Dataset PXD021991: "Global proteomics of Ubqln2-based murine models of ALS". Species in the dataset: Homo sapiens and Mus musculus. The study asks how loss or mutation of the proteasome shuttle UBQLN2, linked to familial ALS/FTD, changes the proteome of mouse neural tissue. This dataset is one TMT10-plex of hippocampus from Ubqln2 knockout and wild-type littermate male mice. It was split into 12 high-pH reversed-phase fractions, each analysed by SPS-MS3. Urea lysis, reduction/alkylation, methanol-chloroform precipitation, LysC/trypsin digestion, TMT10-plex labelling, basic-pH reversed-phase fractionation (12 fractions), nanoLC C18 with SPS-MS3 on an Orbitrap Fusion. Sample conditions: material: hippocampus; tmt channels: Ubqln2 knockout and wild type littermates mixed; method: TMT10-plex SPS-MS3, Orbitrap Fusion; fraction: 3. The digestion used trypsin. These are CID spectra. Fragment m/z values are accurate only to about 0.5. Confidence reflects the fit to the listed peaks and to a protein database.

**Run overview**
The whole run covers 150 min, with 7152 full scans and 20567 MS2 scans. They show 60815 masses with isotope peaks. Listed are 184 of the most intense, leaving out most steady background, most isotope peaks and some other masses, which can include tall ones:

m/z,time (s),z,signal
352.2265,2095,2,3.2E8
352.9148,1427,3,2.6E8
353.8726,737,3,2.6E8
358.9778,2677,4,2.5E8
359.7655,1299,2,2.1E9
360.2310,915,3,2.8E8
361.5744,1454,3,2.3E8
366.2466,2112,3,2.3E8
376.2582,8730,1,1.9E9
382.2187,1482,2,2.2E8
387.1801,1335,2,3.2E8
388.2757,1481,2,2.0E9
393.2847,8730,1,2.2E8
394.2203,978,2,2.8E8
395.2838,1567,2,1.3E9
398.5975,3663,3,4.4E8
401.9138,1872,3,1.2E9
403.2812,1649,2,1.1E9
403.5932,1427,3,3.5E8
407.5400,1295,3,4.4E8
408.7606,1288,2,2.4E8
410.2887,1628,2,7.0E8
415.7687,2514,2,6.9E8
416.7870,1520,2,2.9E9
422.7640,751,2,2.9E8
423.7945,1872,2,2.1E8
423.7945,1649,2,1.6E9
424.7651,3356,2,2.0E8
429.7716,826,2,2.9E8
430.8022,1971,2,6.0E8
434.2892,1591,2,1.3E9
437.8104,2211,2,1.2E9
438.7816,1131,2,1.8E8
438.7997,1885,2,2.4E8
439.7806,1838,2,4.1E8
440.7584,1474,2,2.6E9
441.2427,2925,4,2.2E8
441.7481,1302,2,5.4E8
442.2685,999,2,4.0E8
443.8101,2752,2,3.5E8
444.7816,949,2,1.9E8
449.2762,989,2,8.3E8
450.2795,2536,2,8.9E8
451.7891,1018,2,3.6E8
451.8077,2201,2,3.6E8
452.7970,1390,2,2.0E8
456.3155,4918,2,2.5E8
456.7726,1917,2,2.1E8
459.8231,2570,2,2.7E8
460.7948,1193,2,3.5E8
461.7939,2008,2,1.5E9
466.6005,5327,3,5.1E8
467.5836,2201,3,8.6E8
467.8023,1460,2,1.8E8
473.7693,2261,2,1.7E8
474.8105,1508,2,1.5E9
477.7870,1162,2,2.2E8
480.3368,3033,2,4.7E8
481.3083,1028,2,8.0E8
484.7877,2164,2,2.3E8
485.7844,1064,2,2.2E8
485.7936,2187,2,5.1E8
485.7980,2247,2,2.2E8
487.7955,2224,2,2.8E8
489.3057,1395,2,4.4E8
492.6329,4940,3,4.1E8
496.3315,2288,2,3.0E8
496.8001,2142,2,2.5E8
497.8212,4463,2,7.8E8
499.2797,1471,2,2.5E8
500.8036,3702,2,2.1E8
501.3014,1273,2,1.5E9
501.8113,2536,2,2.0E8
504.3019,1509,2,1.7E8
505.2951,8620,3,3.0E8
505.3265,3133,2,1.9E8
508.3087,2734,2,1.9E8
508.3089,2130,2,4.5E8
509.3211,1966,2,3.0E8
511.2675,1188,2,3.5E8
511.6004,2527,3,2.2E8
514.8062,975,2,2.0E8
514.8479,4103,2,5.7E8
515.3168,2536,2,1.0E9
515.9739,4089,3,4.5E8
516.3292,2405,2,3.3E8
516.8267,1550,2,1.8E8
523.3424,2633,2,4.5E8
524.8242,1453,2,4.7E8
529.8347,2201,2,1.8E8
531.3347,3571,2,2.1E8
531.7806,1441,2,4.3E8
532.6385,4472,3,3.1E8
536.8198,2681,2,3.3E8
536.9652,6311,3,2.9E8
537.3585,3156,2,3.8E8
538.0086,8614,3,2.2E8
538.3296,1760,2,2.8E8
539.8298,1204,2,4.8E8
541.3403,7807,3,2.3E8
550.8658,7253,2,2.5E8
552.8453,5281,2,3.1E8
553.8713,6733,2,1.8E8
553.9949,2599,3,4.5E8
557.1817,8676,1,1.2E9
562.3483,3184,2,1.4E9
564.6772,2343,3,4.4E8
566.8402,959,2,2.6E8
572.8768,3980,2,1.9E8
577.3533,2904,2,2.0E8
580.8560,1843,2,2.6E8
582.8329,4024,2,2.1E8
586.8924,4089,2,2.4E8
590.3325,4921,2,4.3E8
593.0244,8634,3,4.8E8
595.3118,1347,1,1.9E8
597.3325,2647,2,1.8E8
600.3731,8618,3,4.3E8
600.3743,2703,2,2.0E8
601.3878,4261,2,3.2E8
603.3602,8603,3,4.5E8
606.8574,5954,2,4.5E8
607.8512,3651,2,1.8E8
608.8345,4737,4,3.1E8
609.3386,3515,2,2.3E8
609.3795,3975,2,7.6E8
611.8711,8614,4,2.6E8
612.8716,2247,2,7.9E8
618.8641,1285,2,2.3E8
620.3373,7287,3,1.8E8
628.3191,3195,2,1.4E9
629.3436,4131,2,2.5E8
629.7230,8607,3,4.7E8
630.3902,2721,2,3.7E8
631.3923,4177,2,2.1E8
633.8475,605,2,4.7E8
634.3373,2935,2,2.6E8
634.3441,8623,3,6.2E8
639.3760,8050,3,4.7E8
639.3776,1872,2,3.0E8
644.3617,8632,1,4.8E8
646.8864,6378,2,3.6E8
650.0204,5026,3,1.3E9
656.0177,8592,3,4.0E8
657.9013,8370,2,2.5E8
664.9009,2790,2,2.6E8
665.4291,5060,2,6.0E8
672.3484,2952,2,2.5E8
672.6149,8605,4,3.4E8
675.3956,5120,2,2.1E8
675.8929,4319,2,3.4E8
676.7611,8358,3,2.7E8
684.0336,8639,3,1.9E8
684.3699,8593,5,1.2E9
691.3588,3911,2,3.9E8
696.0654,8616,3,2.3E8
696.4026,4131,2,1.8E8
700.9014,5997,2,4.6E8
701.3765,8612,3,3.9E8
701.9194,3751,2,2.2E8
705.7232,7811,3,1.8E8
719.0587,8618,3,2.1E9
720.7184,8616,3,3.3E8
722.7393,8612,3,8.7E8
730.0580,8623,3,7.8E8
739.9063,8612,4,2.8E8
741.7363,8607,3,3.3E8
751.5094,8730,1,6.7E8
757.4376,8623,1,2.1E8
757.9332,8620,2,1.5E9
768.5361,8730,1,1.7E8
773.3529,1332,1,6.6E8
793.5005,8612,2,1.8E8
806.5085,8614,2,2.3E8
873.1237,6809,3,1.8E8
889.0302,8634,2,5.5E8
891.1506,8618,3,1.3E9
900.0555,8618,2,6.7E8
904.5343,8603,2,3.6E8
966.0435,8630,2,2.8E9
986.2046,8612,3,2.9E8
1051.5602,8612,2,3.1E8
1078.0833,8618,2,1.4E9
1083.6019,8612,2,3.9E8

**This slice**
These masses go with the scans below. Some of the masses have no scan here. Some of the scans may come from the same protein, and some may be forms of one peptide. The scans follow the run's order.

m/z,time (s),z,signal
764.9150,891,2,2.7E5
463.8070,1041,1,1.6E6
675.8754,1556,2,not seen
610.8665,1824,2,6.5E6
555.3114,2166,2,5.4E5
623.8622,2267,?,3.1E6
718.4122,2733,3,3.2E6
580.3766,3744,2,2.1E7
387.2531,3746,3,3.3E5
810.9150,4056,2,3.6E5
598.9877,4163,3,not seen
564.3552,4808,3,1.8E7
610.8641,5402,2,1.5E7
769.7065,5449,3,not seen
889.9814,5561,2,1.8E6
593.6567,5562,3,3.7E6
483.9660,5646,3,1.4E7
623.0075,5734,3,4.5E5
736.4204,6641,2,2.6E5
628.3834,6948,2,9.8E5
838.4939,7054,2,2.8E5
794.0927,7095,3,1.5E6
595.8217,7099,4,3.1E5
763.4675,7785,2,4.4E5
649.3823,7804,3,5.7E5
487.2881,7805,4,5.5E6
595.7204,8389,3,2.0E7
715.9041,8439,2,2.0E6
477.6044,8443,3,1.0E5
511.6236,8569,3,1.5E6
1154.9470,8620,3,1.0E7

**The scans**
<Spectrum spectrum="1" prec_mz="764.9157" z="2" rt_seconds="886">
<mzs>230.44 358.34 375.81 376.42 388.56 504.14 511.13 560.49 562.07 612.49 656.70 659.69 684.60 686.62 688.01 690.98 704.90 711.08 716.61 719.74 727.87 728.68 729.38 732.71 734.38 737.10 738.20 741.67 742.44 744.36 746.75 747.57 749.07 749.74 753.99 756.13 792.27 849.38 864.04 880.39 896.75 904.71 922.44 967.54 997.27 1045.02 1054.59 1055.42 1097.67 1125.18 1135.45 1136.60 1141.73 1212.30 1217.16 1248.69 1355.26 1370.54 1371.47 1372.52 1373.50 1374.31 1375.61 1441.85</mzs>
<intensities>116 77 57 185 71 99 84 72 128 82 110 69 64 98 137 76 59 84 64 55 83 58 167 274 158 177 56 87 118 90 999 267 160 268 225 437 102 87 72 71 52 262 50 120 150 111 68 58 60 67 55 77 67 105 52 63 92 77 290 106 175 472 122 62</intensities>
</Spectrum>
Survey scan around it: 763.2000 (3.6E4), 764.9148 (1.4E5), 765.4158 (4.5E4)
Fragment ions: y1-H2O (358.34) | y1 (376.42) | a4 (504.14) | prec-H2O(2+) (756.13) | b8 (880.39) | b9 (967.54) | y8 (997.27) | b10 (1054.59) | b11-H2O (1135.45)
Proposed sequence: (+229.16)-SAGSSSSSSSVK(+229.16) [likely, 80%]
Protein: Cyclin-T2 (Ccnt2, Q7TQK0), if the peptide is right

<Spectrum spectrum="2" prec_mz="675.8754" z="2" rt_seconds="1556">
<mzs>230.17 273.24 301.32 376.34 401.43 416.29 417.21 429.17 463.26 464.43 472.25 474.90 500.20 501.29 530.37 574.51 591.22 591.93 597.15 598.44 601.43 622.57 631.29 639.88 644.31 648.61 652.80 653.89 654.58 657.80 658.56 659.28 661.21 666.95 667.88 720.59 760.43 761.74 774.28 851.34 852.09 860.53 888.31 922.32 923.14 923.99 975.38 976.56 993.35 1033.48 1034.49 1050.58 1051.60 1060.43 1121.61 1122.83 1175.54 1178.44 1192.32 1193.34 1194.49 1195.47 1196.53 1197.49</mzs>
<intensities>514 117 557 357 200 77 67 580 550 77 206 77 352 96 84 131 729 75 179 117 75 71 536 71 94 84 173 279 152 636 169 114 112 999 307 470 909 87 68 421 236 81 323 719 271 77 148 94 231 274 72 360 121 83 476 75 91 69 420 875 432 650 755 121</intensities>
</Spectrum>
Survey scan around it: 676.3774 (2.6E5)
Fragment ions: a1 (273.24) | b1 (301.32) | y1 (376.34) | b2 (429.17) | y2 (463.26) | y2+i (464.43) | a3 (472.25) | b3 (500.20) | b3+i (501.29) | y3 (591.22) | b4 (631.29) | prec-H2O(2+) (666.95) | y4 (720.59) | b5 (760.43) | y5 (851.34) | b6 (888.31) | y6 (922.32) | y6+i (923.14) | b7 (975.38) | b7+i (976.56) | y7-NH3 (1033.48) | y7-NH3+i (1034.49) | y7 (1050.58) | y7+i (1051.60)
Proposed sequence: (+229.16)-AQAMEQSK(+229.16) [confident, 99%]
Protein: 3',5'-cyclic-AMP phosphodiesterase 4A (Pde4a, O89084)

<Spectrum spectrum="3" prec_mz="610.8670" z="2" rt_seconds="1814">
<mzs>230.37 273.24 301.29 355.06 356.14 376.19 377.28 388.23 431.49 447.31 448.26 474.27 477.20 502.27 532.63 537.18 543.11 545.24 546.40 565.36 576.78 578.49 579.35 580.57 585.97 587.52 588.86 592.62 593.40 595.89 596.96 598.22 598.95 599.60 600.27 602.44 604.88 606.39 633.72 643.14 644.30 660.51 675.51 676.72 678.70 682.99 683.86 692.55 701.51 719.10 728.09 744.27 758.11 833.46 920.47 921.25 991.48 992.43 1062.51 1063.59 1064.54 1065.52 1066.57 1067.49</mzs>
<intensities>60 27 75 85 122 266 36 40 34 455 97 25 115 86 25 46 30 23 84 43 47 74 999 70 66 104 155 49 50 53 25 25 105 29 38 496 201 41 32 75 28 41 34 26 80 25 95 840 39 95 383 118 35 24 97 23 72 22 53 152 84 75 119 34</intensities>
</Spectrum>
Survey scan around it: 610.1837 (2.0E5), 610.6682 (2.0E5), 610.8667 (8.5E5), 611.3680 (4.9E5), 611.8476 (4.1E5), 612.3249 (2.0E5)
Fragment ions: a1 (273.24) | y1 (376.19) | y1+i (377.28) | b2 (388.23) | a3 (474.27) | y2 (477.20) | b3 (502.27) | b4-NH3 (598.22) | y3 (606.39) | b5 (744.27) | y5 (833.46) | y6 (920.47)
Proposed sequence: (+229.16)-ASNIETK(+229.16) [confident, 98%]
Protein: Kalirin (Kalrn, A2CG49)

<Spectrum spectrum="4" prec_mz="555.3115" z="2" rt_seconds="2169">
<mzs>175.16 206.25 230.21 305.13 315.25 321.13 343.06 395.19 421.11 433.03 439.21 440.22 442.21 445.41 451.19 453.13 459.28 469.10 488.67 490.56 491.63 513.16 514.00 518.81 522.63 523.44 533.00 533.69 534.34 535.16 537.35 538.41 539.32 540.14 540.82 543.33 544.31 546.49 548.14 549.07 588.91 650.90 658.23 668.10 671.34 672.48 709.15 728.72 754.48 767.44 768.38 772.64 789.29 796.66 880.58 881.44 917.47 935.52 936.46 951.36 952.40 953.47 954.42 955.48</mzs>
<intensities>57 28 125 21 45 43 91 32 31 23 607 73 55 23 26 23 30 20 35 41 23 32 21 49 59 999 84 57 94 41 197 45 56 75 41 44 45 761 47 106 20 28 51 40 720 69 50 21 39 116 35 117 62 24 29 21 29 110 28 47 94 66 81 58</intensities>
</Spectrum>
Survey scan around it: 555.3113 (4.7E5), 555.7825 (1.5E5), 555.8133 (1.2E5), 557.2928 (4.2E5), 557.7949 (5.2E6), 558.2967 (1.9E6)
Fragment ions: y1 (175.16) | a1 (315.25) | y2-NH3 (321.13) | b1 (343.06) | y3 (439.21) | y3+i (440.22) | b2 (442.21) | y4-NH3 (537.35) | b3-NH3 (539.32) | prec-H2O(2+) (546.49) | b4 (671.34) | b4+i (672.48) | b5-H2O (754.48) | y6 (767.44) | y6+i (768.38) | b5 (772.64) | b6-H2O (917.47) | b6 (935.52) | b6+i (936.46)
Proposed sequence: (+229.16)-IVNDTYR [probable, 90%]
Protein: Cyclin-C (Ccnc, Q62447)

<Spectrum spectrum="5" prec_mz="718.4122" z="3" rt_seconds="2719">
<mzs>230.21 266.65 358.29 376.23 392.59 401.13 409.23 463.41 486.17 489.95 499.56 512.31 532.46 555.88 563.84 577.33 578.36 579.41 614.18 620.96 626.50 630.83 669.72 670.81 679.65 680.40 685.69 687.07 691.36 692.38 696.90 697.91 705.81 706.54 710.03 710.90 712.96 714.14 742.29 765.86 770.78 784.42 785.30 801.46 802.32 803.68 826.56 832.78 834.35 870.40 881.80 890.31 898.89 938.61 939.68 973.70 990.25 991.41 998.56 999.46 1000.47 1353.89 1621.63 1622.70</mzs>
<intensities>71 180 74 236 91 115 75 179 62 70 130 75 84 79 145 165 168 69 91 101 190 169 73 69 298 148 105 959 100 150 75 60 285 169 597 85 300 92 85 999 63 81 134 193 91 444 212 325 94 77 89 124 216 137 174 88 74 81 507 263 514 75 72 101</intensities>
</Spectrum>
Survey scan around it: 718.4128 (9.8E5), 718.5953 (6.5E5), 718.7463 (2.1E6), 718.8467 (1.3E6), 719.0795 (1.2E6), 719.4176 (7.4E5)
Fragment ions: no ion series assigned
Proposed sequence: no peptide assigned

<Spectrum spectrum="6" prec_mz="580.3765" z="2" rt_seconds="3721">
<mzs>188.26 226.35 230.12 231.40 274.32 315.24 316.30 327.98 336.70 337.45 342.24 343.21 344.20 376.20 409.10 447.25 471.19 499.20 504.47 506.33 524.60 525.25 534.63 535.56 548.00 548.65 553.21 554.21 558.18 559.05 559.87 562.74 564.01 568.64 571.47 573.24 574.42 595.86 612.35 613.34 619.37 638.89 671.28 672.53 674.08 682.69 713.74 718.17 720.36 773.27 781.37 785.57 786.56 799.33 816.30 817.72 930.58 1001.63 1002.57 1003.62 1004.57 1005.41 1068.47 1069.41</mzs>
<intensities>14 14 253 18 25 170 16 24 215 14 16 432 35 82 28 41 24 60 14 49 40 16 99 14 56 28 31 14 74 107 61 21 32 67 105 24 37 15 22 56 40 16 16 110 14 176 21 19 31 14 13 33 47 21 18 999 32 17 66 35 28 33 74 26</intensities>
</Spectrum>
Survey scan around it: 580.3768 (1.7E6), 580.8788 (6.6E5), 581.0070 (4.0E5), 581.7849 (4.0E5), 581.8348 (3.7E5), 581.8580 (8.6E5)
Fragment ions: a1 (315.24) | b1 (343.21) | y1 (376.20) | y2 (447.25) | prec-H2O(2+) (571.47) | b4 (612.35) | y4 (619.37) | y5 (720.36)
Proposed sequence: (+229.16)-LPTATAK(+229.16) [confident, 99%]
Protein: A-type potassium channel modulatory protein DPP6 (Dpp6, Q9Z218)

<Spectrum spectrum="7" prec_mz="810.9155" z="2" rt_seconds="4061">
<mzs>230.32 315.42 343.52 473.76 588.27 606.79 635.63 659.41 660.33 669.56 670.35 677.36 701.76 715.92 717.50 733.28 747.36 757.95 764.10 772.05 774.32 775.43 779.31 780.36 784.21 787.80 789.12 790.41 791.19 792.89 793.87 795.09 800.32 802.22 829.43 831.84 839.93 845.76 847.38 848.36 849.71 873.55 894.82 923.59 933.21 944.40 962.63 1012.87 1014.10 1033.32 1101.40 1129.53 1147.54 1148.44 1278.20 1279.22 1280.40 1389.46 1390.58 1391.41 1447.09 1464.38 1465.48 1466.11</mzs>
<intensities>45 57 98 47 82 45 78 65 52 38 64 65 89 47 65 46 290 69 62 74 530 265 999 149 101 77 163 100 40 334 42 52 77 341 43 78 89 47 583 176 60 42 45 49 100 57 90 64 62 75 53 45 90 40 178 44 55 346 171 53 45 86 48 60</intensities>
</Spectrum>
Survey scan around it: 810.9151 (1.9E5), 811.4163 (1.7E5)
Fragment ions: y5 or b3 (588.27) | b4 (659.41) | b5 (774.32) | b5+i (775.43) | y7 (790.41) | prec-H2O(2+) (802.22) | y8-H2O (829.43) | y8 (847.38) | y8+i (848.36) | y9-H2O (944.40) | y11 (1147.54) | y11+i (1148.44) | b11 (1389.46) | b11+i (1390.58)
Proposed sequence: (+229.16)-LMNADGTTLQDGR [confident, 99%]
Protein: Dedicator of cytokinesis protein 5 (Dock5, B2RY04)

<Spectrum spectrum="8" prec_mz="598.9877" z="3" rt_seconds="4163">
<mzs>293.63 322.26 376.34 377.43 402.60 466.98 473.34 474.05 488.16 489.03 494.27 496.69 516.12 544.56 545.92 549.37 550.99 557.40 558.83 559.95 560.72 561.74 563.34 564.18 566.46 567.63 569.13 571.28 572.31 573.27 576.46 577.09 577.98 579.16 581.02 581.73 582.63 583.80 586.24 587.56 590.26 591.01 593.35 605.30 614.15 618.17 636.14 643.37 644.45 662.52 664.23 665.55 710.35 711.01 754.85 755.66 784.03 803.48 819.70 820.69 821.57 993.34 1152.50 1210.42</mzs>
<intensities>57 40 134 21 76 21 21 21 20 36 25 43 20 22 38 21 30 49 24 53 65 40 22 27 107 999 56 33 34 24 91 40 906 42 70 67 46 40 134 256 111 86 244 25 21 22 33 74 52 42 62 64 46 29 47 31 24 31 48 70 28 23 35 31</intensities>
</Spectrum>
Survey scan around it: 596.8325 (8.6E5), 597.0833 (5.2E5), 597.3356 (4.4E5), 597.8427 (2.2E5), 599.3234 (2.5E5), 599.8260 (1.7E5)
Fragment ions: y1 (376.34) | y1+i (377.43) | y9(2+) (566.46) | b9-H2O(2+) (567.63) | b9(2+) (576.46) | y3 (586.24) | prec-H2O(3+) (593.35) | y4 (643.37) | b4 (664.23) | y5 (803.48) | b9 (1152.50)
Proposed sequence: (+229.16)-SM(+15.99)LSPSGSC(+57.02)GPIK(+229.16) [confident, 99%]
Protein: General transcription factor II-I (Gtf2i, Q9ESZ8)

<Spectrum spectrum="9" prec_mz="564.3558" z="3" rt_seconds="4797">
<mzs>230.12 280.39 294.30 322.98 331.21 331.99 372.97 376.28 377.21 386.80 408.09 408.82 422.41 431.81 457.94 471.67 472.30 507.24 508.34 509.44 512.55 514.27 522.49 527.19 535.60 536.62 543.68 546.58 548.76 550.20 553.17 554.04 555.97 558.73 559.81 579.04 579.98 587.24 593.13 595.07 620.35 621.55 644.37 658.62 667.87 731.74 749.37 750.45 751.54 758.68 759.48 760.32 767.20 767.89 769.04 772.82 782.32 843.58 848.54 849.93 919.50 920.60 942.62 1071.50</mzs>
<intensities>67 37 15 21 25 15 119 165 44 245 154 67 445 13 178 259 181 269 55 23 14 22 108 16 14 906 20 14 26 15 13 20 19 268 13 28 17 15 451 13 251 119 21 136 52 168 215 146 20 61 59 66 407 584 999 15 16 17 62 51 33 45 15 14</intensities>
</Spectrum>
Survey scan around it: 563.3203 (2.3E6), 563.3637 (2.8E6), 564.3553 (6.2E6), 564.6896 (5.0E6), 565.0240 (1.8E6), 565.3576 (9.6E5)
Fragment ions: y1 (376.28) | y1+i (377.21) | b3(2+) (386.80) | b4(2+) (422.41) | b5(2+) (471.67) | y2 (507.24) | y2+i (508.34) | b6(2+) (536.62) | prec-H2O(3+) (558.73) | b7(2+) (593.13) | y3 (620.35) | b2 (644.37) | b8(2+) (658.62) | y4 (749.37) | y5 (848.54) | y6 (919.50)
Proposed sequence: (+229.16)-K(+229.16)GQAVELMK(+229.16) [confident, 99%]
Protein: Protein phosphatase 1E (Ppm1e, Q80TL0)

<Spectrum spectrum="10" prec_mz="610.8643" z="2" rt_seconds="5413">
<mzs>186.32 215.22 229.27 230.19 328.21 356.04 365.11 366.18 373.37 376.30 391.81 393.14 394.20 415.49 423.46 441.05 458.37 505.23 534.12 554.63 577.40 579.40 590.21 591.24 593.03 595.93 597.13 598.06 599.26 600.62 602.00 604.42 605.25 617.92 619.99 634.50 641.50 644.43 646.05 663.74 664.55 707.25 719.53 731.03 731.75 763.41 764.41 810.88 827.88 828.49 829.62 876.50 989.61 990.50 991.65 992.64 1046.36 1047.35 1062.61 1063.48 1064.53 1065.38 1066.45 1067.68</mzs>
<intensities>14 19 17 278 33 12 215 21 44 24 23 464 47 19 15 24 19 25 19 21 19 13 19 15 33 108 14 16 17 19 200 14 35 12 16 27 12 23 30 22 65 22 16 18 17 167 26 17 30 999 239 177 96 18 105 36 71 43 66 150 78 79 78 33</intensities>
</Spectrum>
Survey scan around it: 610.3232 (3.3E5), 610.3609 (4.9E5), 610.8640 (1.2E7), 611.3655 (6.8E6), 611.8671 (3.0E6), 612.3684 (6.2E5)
Fragment ions: y3-NH3 (328.21) | a1 (365.11) | b1 (393.14) | b1+i (394.20) | prec-H2O(2+) (602.00) | y6 (644.43) | b5 (763.41) | b5+i (764.41) | y8 (828.49) | y8+i (829.62) | b6 (876.50) | b7 (989.61) | b7+i (990.50)
Proposed sequence: (+229.16)-YPSSVLLGR [confident, 99%]
Protein: Reticulon-3 (Rtn3, Q9ES97)

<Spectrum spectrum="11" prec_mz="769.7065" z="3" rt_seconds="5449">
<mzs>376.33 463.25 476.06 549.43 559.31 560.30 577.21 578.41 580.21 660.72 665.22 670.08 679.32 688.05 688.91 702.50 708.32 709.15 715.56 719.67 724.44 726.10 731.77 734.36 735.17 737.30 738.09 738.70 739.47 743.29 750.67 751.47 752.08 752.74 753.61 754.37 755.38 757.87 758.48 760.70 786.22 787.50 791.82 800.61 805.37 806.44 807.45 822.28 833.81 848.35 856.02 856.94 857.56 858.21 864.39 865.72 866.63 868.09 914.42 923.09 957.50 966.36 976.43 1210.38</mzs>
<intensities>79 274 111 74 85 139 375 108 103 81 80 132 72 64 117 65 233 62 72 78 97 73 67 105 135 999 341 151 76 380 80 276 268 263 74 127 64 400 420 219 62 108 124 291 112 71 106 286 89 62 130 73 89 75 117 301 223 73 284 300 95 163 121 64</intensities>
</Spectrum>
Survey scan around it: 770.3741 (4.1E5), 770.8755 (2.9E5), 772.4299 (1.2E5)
Fragment ions: y1 (376.33) | y2 (463.25) | y7(2+) (549.43) | y3-H2O (559.31) | y3-NH3 (560.30) | y3 (577.21) | b5 (580.21) | b12(2+) (679.32) | y4 (708.32) | y4+i (709.15) | y17(3+) (731.77) | b13-H2O(2+) (734.36) | b13(2+) (743.29) | y11-H2O(2+) (758.48) | b14(2+) (800.61) | y5-NH3 (805.37) | y5-NH3+i (806.44) | y5 (822.28) | y13(2+) (864.39) | b15(2+) (865.72) | b16(2+) (923.09) | b17-H2O(2+) (957.50) | b17(2+) (966.36) | b9 (976.43) | b11 (1210.38)
Proposed sequence: NLTHNPPSDFSFQNMNSK(+229.16) [confident, 99%]
Protein: Serine/threonine-protein kinase 38-like (Stk38l, Q7TSE6)

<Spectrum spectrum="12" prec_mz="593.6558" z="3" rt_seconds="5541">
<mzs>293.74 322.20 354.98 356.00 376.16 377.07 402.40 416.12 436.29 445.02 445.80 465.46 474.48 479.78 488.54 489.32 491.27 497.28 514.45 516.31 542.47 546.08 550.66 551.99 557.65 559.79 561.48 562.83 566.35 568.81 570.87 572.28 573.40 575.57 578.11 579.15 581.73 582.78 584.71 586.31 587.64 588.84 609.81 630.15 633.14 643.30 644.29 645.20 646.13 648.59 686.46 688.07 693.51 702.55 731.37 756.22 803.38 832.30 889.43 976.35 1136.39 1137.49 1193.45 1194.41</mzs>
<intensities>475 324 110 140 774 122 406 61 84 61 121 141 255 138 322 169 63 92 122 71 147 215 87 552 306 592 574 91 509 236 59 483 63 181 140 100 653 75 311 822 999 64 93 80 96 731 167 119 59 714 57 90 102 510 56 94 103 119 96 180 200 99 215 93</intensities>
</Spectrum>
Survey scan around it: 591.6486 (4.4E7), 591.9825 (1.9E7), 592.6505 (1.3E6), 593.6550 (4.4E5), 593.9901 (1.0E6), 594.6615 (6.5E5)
Against scan 8, this peptide measures about 16.00 Da lighter. Shared peaks include that scan's y1, y3, y4, y5 and y9(2+). Shifted by that mass, divided by the ion's charge: scan 8's b9 to 1136.39, b9(2+) to 568.81.
Fragment ions: y3(2+) (293.74) | y4(2+) (322.20) | y1 (376.16) | y1+i (377.07) | y5(2+) (402.40) | b7-H2O(2+) (436.29) | b7(2+) (445.02) | y6(2+) (445.80) | y7(2+) (474.48) | b8-H2O(2+) (479.78) | b8(2+) (488.54) | b9-H2O(2+) (559.79) | y9(2+) (566.35) | b9(2+) (568.81) | y3 (586.31) | prec-H2O(3+) (587.64) | y10(2+) (609.81) | b4-H2O (630.15) | y4 (643.30) | y4+i (644.29) | b12(2+) (702.55) | y5 (803.38) | b6 (832.30) | b7 (889.43) | b8 (976.35) | b9 (1136.39) | b9+i (1137.49) | b10 (1193.45) | b10+i (1194.41)
Proposed sequence: (+229.16)-SMLSPSGSC(+57.02)GPIK(+229.16) [confident, 99%]
Protein: General transcription factor II-I (Gtf2i, Q9ESZ8)

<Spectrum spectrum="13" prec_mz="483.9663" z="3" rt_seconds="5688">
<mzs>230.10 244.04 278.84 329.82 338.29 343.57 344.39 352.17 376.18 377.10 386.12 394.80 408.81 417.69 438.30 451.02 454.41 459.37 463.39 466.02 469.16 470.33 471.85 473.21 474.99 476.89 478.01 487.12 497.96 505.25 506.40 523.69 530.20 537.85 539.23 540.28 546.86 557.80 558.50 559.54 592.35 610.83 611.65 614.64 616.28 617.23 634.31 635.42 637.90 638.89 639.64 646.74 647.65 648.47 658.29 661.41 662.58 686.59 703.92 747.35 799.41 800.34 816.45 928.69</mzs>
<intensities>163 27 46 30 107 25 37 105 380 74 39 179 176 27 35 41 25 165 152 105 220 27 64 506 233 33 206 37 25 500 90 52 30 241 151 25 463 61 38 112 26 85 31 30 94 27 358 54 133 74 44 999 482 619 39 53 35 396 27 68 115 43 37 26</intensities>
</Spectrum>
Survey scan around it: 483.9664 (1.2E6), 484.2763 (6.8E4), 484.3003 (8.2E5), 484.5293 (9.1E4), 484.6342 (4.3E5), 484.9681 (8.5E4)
Fragment ions: b4(2+) (352.17) | y1 (376.18) | y1+i (377.10) | b1 (386.12) | b5(2+) (408.81) | b6(2+) (473.21) | prec-H2O(3+) (478.01) | y2 (505.25) | y2+i (506.40) | b7(2+) (537.85) | b3-NH3 (539.23) | b3-NH3+i (540.28) | y3-H2O (616.28) | y3-H2O+i (617.23) | y3 (634.31) | y3+i (635.42) | y4 (747.35) | b5 (816.45)
Proposed sequence: (+229.16)-RLGFLEEK(+229.16) [confident, 99%]
Protein: A-type potassium channel modulatory protein DPP6 (Dpp6, Q9Z218)

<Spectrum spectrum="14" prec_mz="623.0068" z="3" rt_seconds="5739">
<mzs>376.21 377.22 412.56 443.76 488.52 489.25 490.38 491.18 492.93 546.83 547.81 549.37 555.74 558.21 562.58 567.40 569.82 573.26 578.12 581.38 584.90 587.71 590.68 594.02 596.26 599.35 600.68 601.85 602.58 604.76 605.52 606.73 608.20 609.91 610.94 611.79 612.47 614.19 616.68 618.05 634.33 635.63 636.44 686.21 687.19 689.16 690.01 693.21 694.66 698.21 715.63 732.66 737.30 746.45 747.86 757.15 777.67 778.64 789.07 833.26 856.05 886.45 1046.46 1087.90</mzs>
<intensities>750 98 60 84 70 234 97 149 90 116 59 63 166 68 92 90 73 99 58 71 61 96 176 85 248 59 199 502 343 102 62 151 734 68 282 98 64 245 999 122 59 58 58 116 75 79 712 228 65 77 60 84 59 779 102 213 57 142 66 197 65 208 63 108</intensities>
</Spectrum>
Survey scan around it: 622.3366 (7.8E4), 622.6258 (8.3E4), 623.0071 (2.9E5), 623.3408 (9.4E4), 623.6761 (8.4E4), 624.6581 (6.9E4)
Fragment ions: y1 (376.21) | y1+i (377.22) | b6(2+) (443.76) | y2 (489.25) | y2+i (490.38) | y6(2+) (491.18) | y7(2+) (555.74) | b3 (573.26) | b8(2+) (587.71) | b9(2+) (616.68) | y3 (636.44) | b4 (686.21) | b10(2+) (690.01) | y4 (693.21) | b11-H2O(2+) (737.30) | b11(2+) (746.45) | b5 (757.15) | b6 (886.45) | b7 (1046.46)
Proposed sequence: (+229.16)-ETILAEC(+57.02)QGM(+15.99)IK(+229.16) [confident, 99%]
Protein: Cullin-5 (Cul5, Q9D5V5)

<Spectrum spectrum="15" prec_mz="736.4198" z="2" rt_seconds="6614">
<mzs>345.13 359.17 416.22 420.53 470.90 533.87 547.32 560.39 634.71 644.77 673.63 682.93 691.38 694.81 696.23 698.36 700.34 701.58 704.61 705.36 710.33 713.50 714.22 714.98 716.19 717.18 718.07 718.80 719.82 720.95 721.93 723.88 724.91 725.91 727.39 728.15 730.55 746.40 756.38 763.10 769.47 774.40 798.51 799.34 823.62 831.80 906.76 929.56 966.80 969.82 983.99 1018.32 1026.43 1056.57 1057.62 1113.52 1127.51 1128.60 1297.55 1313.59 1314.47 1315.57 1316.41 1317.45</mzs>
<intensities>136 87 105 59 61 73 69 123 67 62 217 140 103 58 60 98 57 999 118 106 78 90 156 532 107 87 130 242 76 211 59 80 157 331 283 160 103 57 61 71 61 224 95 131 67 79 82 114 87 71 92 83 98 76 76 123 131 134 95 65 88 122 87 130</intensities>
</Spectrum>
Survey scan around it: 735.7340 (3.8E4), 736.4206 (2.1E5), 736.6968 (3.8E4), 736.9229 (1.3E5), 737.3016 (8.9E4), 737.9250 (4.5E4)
Fragment ions: b1 (345.13) | y3 (359.17) | b2 (416.22) | b4 (560.39) | y6 (698.36) | prec-H2O(2+) (727.39) | a6 (746.40) | b6-H2O (756.38) | b6 (774.40) | y7 (799.34) | y10 (1056.57) | b9 (1113.52) | y11 (1127.51) | b11 (1297.55)
Proposed sequence: (+229.16)-DASGLTPLELAR [confident, 99%]
Protein: Cyclin-dependent kinase 4 inhibitor D (Cdkn2d, Q60773)

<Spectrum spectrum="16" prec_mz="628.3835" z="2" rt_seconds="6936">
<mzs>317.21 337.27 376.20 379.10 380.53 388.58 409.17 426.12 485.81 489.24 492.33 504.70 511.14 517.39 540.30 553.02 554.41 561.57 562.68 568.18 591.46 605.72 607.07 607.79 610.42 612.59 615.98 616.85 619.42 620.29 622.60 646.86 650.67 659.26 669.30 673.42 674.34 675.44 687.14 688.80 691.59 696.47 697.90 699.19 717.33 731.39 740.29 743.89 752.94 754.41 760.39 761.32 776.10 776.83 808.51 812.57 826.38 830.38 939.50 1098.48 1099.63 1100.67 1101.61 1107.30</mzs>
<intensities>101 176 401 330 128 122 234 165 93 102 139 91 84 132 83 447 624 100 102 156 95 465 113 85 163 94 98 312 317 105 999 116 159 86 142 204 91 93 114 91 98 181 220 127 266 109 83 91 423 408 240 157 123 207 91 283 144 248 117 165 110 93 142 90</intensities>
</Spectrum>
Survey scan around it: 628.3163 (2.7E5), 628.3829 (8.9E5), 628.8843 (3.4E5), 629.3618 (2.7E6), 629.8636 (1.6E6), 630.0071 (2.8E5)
Fragment ions: b1 (317.21) | y4-NH3 (409.17) | y4 (426.12) | a3 (489.24) | b3 (517.39) | prec-H2O(2+) (619.42) | b5 (717.33) | y8 (826.38) | b6 (830.38) | y9 (939.50)
Proposed sequence: (+229.16)-SLSLSLPGPR [likely, 70%]
Protein: 3',5'-cyclic-AMP phosphodiesterase 4A (Pde4a, O89084), if the peptide is right

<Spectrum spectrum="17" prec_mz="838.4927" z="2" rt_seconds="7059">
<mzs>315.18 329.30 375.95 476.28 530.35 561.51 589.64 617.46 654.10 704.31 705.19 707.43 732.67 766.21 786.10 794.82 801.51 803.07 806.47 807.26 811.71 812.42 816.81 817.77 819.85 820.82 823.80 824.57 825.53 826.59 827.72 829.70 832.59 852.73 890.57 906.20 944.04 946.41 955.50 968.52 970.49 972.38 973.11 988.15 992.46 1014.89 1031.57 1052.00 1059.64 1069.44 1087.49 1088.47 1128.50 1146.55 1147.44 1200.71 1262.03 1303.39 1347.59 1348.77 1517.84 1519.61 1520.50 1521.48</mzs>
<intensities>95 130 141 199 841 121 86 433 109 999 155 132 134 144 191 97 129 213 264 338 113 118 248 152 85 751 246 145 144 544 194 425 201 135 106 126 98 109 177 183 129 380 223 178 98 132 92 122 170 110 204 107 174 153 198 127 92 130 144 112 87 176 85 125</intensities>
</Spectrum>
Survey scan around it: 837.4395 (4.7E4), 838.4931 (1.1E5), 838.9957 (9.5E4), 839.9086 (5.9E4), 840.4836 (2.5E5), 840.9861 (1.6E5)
Fragment ions: b1 (329.30) | b2 (476.28) | y3 (530.35) | a3 (561.51) | y4 (617.46) | b4 (704.31) | b4+i (705.19) | prec-H2O(2+) (829.70) | b5 (832.59) | b6 (946.41) | y7-NH3 (955.50) | y7 (972.38) | b7 (1059.64) | y8 (1087.49) | y8+i (1088.47) | b8-H2O (1128.50) | b8 (1146.55) | y9 (1200.71) | y10 (1347.59) | y10+i (1348.77)
Proposed sequence: (+229.16)-VFIDQNLSPGK(+229.16) [confident, 99%]
Protein: Transcription factor Dp-1 (Tfdp1, Q08639)

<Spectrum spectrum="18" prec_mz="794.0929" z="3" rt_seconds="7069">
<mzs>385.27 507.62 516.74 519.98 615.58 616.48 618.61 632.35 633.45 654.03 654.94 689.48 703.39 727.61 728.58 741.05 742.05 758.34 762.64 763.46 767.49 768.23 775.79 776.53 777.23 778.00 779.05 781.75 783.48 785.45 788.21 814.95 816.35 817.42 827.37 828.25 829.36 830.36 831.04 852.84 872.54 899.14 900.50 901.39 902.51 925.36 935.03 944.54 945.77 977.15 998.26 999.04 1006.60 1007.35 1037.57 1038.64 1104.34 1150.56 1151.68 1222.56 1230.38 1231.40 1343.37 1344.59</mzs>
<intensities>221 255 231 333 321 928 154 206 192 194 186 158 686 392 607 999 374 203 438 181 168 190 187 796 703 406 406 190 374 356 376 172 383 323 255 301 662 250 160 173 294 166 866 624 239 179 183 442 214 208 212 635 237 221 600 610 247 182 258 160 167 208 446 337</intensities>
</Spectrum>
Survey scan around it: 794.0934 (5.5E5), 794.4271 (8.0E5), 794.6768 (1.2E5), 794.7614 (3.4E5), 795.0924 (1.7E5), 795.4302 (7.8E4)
Fragment ions: y3 (385.27) | b4 (632.35) | b5 (703.39) | y6 (728.58) | b12(2+) (741.05) | b13-H2O(2+) (767.49) | b13(2+) (776.53) | prec-H2O(3+) (788.21) | b6 (816.35) | b14(2+) (827.37) | y7 (829.36) | y7+i (830.36) | y8 (900.50) | y8+i (901.39) | b7 (944.54) | y9 (1037.57) | y10 (1150.56)
Proposed sequence: (+229.16)-AAMEALQSQALHATSQQPLR [confident, 99%]
Protein: Septin-8 (Septin8, Q8CHH9)

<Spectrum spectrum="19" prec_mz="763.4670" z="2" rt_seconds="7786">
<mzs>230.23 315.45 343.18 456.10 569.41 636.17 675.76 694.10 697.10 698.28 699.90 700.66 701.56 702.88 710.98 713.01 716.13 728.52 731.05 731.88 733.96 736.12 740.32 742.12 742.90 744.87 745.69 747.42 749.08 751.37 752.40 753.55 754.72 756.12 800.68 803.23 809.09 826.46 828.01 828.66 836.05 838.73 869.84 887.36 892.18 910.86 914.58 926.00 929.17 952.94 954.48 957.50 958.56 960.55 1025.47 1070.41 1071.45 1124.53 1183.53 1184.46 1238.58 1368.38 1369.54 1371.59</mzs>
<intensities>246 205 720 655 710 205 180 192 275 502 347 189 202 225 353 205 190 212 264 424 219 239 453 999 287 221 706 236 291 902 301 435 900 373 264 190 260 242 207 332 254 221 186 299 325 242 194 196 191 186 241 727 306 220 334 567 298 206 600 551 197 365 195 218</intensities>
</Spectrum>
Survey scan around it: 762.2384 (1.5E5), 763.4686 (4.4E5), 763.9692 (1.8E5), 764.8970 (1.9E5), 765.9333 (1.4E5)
Fragment ions: b1 (343.18) | b2 (456.10) | b3 (569.41) | b4 (698.28) | prec-H2O(2+) (754.72) | b5 (826.46) | b7 (954.48) | y9 (957.50) | y9+i (958.56) | b8 (1025.47) | y10 (1070.41) | y10+i (1071.45) | b9 (1124.53) | y11 (1183.53) | y11+i (1184.46) | b10 (1238.58)
Proposed sequence: (+229.16)-LLLEQGAAVNLR [confident, 99%]
Protein: Ankyrin repeat domain-containing protein 63 (Ankrd63, A2ARS0)

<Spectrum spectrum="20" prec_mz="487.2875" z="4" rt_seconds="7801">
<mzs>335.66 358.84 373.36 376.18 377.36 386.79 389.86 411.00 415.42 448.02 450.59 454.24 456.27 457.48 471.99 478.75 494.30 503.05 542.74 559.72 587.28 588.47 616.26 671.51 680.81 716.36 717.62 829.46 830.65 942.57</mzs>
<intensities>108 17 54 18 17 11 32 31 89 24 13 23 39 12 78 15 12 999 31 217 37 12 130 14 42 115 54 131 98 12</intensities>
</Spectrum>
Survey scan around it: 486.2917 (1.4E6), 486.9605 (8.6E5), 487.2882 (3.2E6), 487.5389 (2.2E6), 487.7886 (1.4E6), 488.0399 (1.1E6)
Fragment ions: y6(3+) (335.66) | y7(3+) (373.36) | y1 (376.18) | y4(2+) (389.86) | y8(3+) (411.00) | b5(2+) (415.42) | b2 (456.27) | b6(2+) (471.99) | y6(2+) (503.05) | y7(2+) (559.72) | b3 (587.28) | b3+i (588.47) | y8(2+) (616.26) | y9(2+) (680.81) | b4 (716.36) | b5 (829.46) | b6 (942.57)
Proposed sequence: (+229.16)-LLMEIIPEHHQK(+229.16) [confident, 99%]
Protein: Exocyst complex component 7 (Exoc7, O35250)

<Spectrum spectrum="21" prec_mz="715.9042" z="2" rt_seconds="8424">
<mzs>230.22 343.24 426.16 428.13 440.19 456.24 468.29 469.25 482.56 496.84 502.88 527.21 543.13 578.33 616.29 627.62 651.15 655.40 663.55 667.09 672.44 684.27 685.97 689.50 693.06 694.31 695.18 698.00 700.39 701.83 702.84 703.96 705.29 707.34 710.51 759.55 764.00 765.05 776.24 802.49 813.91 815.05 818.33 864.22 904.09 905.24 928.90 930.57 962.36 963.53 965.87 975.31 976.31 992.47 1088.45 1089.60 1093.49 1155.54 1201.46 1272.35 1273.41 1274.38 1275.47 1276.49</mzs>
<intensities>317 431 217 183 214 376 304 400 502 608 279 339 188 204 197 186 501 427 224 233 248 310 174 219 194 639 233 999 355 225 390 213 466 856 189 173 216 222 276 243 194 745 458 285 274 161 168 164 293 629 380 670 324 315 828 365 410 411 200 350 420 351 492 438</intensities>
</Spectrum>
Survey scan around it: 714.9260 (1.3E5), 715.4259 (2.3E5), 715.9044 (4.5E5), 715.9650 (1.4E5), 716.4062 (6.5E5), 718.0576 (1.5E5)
Fragment ions: b1 (343.24) | a2 (428.13) | b2 (456.24) | b3 (527.21) | b4 (655.40) | y5 (776.24) | b5 (818.33) | y7 (975.31) | y7+i (976.31) | y8 (1088.45) | y8+i (1089.60) | b7 (1093.49)
Proposed sequence: (+229.16)-LLAQYFQYR [confident, 99%]
Protein: Clavesin-1 (Clvs1, Q9D4C9)

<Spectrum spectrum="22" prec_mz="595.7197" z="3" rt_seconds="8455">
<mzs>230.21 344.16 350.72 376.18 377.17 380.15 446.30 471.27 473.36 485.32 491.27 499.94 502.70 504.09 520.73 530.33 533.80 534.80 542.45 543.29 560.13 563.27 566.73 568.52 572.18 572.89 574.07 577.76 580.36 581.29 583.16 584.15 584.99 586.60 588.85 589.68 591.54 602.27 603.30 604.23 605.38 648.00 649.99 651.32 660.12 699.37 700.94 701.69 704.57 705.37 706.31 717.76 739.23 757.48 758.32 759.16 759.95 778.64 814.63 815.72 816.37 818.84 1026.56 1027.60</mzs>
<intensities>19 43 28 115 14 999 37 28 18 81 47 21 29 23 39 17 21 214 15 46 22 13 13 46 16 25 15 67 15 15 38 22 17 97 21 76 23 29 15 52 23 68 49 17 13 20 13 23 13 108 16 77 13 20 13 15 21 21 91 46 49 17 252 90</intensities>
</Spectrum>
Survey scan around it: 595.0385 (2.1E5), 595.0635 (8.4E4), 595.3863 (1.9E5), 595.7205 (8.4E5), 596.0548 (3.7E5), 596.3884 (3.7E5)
Fragment ions: y1 (376.18) | y1+i (377.17) | b3(2+) (380.15) | b5(2+) (485.32) | y2 (491.27) | b6(2+) (534.80) | b7(2+) (591.54) | y3 (604.23) | y3+i (605.38) | b8(2+) (648.00) | b9(2+) (705.37) | y5 (816.37) | y7 (1026.56) | y7+i (1027.60)
Proposed sequence: (+229.16)-GK(+229.16)DPLVLLDK(+229.16) [confident, 99%]
Protein: Reticulon-3 (Rtn3, Q9ES97)

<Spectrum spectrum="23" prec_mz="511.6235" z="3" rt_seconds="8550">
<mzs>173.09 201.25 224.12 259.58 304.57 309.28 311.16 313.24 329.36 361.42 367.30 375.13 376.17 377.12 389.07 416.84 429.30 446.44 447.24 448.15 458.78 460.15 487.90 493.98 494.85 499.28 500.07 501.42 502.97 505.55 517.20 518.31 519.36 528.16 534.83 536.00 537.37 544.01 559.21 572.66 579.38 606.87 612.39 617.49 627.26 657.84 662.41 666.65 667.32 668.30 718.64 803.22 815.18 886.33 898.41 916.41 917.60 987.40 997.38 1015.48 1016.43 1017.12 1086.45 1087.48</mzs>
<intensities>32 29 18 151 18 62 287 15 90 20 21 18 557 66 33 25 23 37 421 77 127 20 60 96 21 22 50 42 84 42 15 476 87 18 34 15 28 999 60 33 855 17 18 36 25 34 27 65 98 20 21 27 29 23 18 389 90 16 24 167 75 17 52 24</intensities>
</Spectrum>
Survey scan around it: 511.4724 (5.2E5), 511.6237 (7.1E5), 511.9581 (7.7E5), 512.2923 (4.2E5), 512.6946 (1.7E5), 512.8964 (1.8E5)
Fragment ions: a2 (173.09) | y3(2+) (259.58) | y4(2+) (309.28) | y1 (376.17) | y1+i (377.12) | b4 (389.07) | y2-H2O (429.30) | y2 (447.24) | y2+i (448.15) | b9(2+) (458.78) | b5 (460.15) | y7(2+) (487.90) | b10-H2O(2+) (499.28) | y3 (518.31) | y3+i (519.36) | b11-H2O(2+) (534.83) | y8(2+) (537.37) | b11(2+) (544.01) | b6 (559.21) | b12(2+) (579.38) | y4 (617.49) | y11-H2O(2+) (657.84) | y11(2+) (667.32) | b8 (803.22) | b9 (916.41) | b9+i (917.60) | b10 (1015.48) | b10+i (1016.43) | b11 (1086.45) | b11+i (1087.48)
Proposed sequence: SLGMAVEDLVAAK(+229.16) [confident, 99%]
Protein: Ketimine reductase mu-crystallin (Crym, O54983)

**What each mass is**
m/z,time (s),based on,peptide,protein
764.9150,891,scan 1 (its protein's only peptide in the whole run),(+229.16)-SAGSSSSSSSVK(+229.16) (uncertain),"Ccnt2, if the peptide is right (rests on one peptide)"
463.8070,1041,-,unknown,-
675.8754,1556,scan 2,(+229.16)-AQAMEQSK(+229.16),Pde4a
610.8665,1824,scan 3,(+229.16)-ASNIETK(+229.16),Kalrn
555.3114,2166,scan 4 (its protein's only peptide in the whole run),(+229.16)-IVNDTYR,Ccnc (rests on one peptide)
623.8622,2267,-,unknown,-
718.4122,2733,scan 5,unknown,-
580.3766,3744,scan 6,(+229.16)-LPTATAK(+229.16),Dpp6
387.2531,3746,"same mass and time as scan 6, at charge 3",(+229.16)-LPTATAK(+229.16),Dpp6
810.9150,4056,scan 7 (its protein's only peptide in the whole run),(+229.16)-LMNADGTTLQDGR,Dock5 (rests on one peptide)
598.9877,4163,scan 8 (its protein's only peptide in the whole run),(+229.16)-SM(+15.99)LSPSGSC(+57.02)GPIK(+229.16),Gtf2i (rests on one peptide)
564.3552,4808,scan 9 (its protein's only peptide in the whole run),(+229.16)-K(+229.16)GQAVELMK(+229.16),Ppm1e (rests on one peptide)
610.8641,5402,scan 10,(+229.16)-YPSSVLLGR,Rtn3
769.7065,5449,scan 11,NLTHNPPSDFSFQNMNSK(+229.16),Stk38l
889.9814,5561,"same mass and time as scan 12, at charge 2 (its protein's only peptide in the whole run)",(+229.16)-SMLSPSGSC(+57.02)GPIK(+229.16),Gtf2i (rests on one peptide)
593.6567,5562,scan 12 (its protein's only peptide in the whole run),(+229.16)-SMLSPSGSC(+57.02)GPIK(+229.16),Gtf2i (rests on one peptide)
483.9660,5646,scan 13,(+229.16)-RLGFLEEK(+229.16),Dpp6
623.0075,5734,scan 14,(+229.16)-ETILAEC(+57.02)QGM(+15.99)IK(+229.16),Cul5
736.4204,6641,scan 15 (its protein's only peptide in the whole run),(+229.16)-DASGLTPLELAR,Cdkn2d (rests on one peptide)
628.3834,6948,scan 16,(+229.16)-SLSLSLPGPR (uncertain),"Pde4a, if the peptide is right"
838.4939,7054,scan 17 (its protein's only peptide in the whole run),(+229.16)-VFIDQNLSPGK(+229.16),Tfdp1 (rests on one peptide)
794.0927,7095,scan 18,(+229.16)-AAMEALQSQALHATSQQPLR,Septin8
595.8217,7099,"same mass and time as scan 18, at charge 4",(+229.16)-AAMEALQSQALHATSQQPLR,Septin8
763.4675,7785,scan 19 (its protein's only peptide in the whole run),(+229.16)-LLLEQGAAVNLR,Ankrd63 (rests on one peptide)
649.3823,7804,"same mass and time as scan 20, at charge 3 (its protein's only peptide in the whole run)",(+229.16)-LLMEIIPEHHQK(+229.16),Exoc7 (rests on one peptide)
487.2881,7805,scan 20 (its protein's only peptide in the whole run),(+229.16)-LLMEIIPEHHQK(+229.16),Exoc7 (rests on one peptide)
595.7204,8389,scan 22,(+229.16)-GK(+229.16)DPLVLLDK(+229.16),Rtn3
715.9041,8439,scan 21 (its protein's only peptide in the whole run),(+229.16)-LLAQYFQYR,Clvs1 (rests on one peptide)
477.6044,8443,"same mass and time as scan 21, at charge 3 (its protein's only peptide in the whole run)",(+229.16)-LLAQYFQYR,Clvs1 (rests on one peptide)
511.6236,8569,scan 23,SLGMAVEDLVAAK(+229.16),Crym
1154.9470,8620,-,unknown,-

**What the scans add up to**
- Scans 6 and 13: 2 peptides of A-type potassium channel modulatory protein DPP6 (Dpp6, Q9Z218). These scans cover residues 618-625 and 792-798 of its 804 residues.
- Scans 10 and 22: 2 peptides of Reticulon-3 (Rtn3, Q9ES97). These scans cover residues 118-127 and 292-300 of its 964 residues.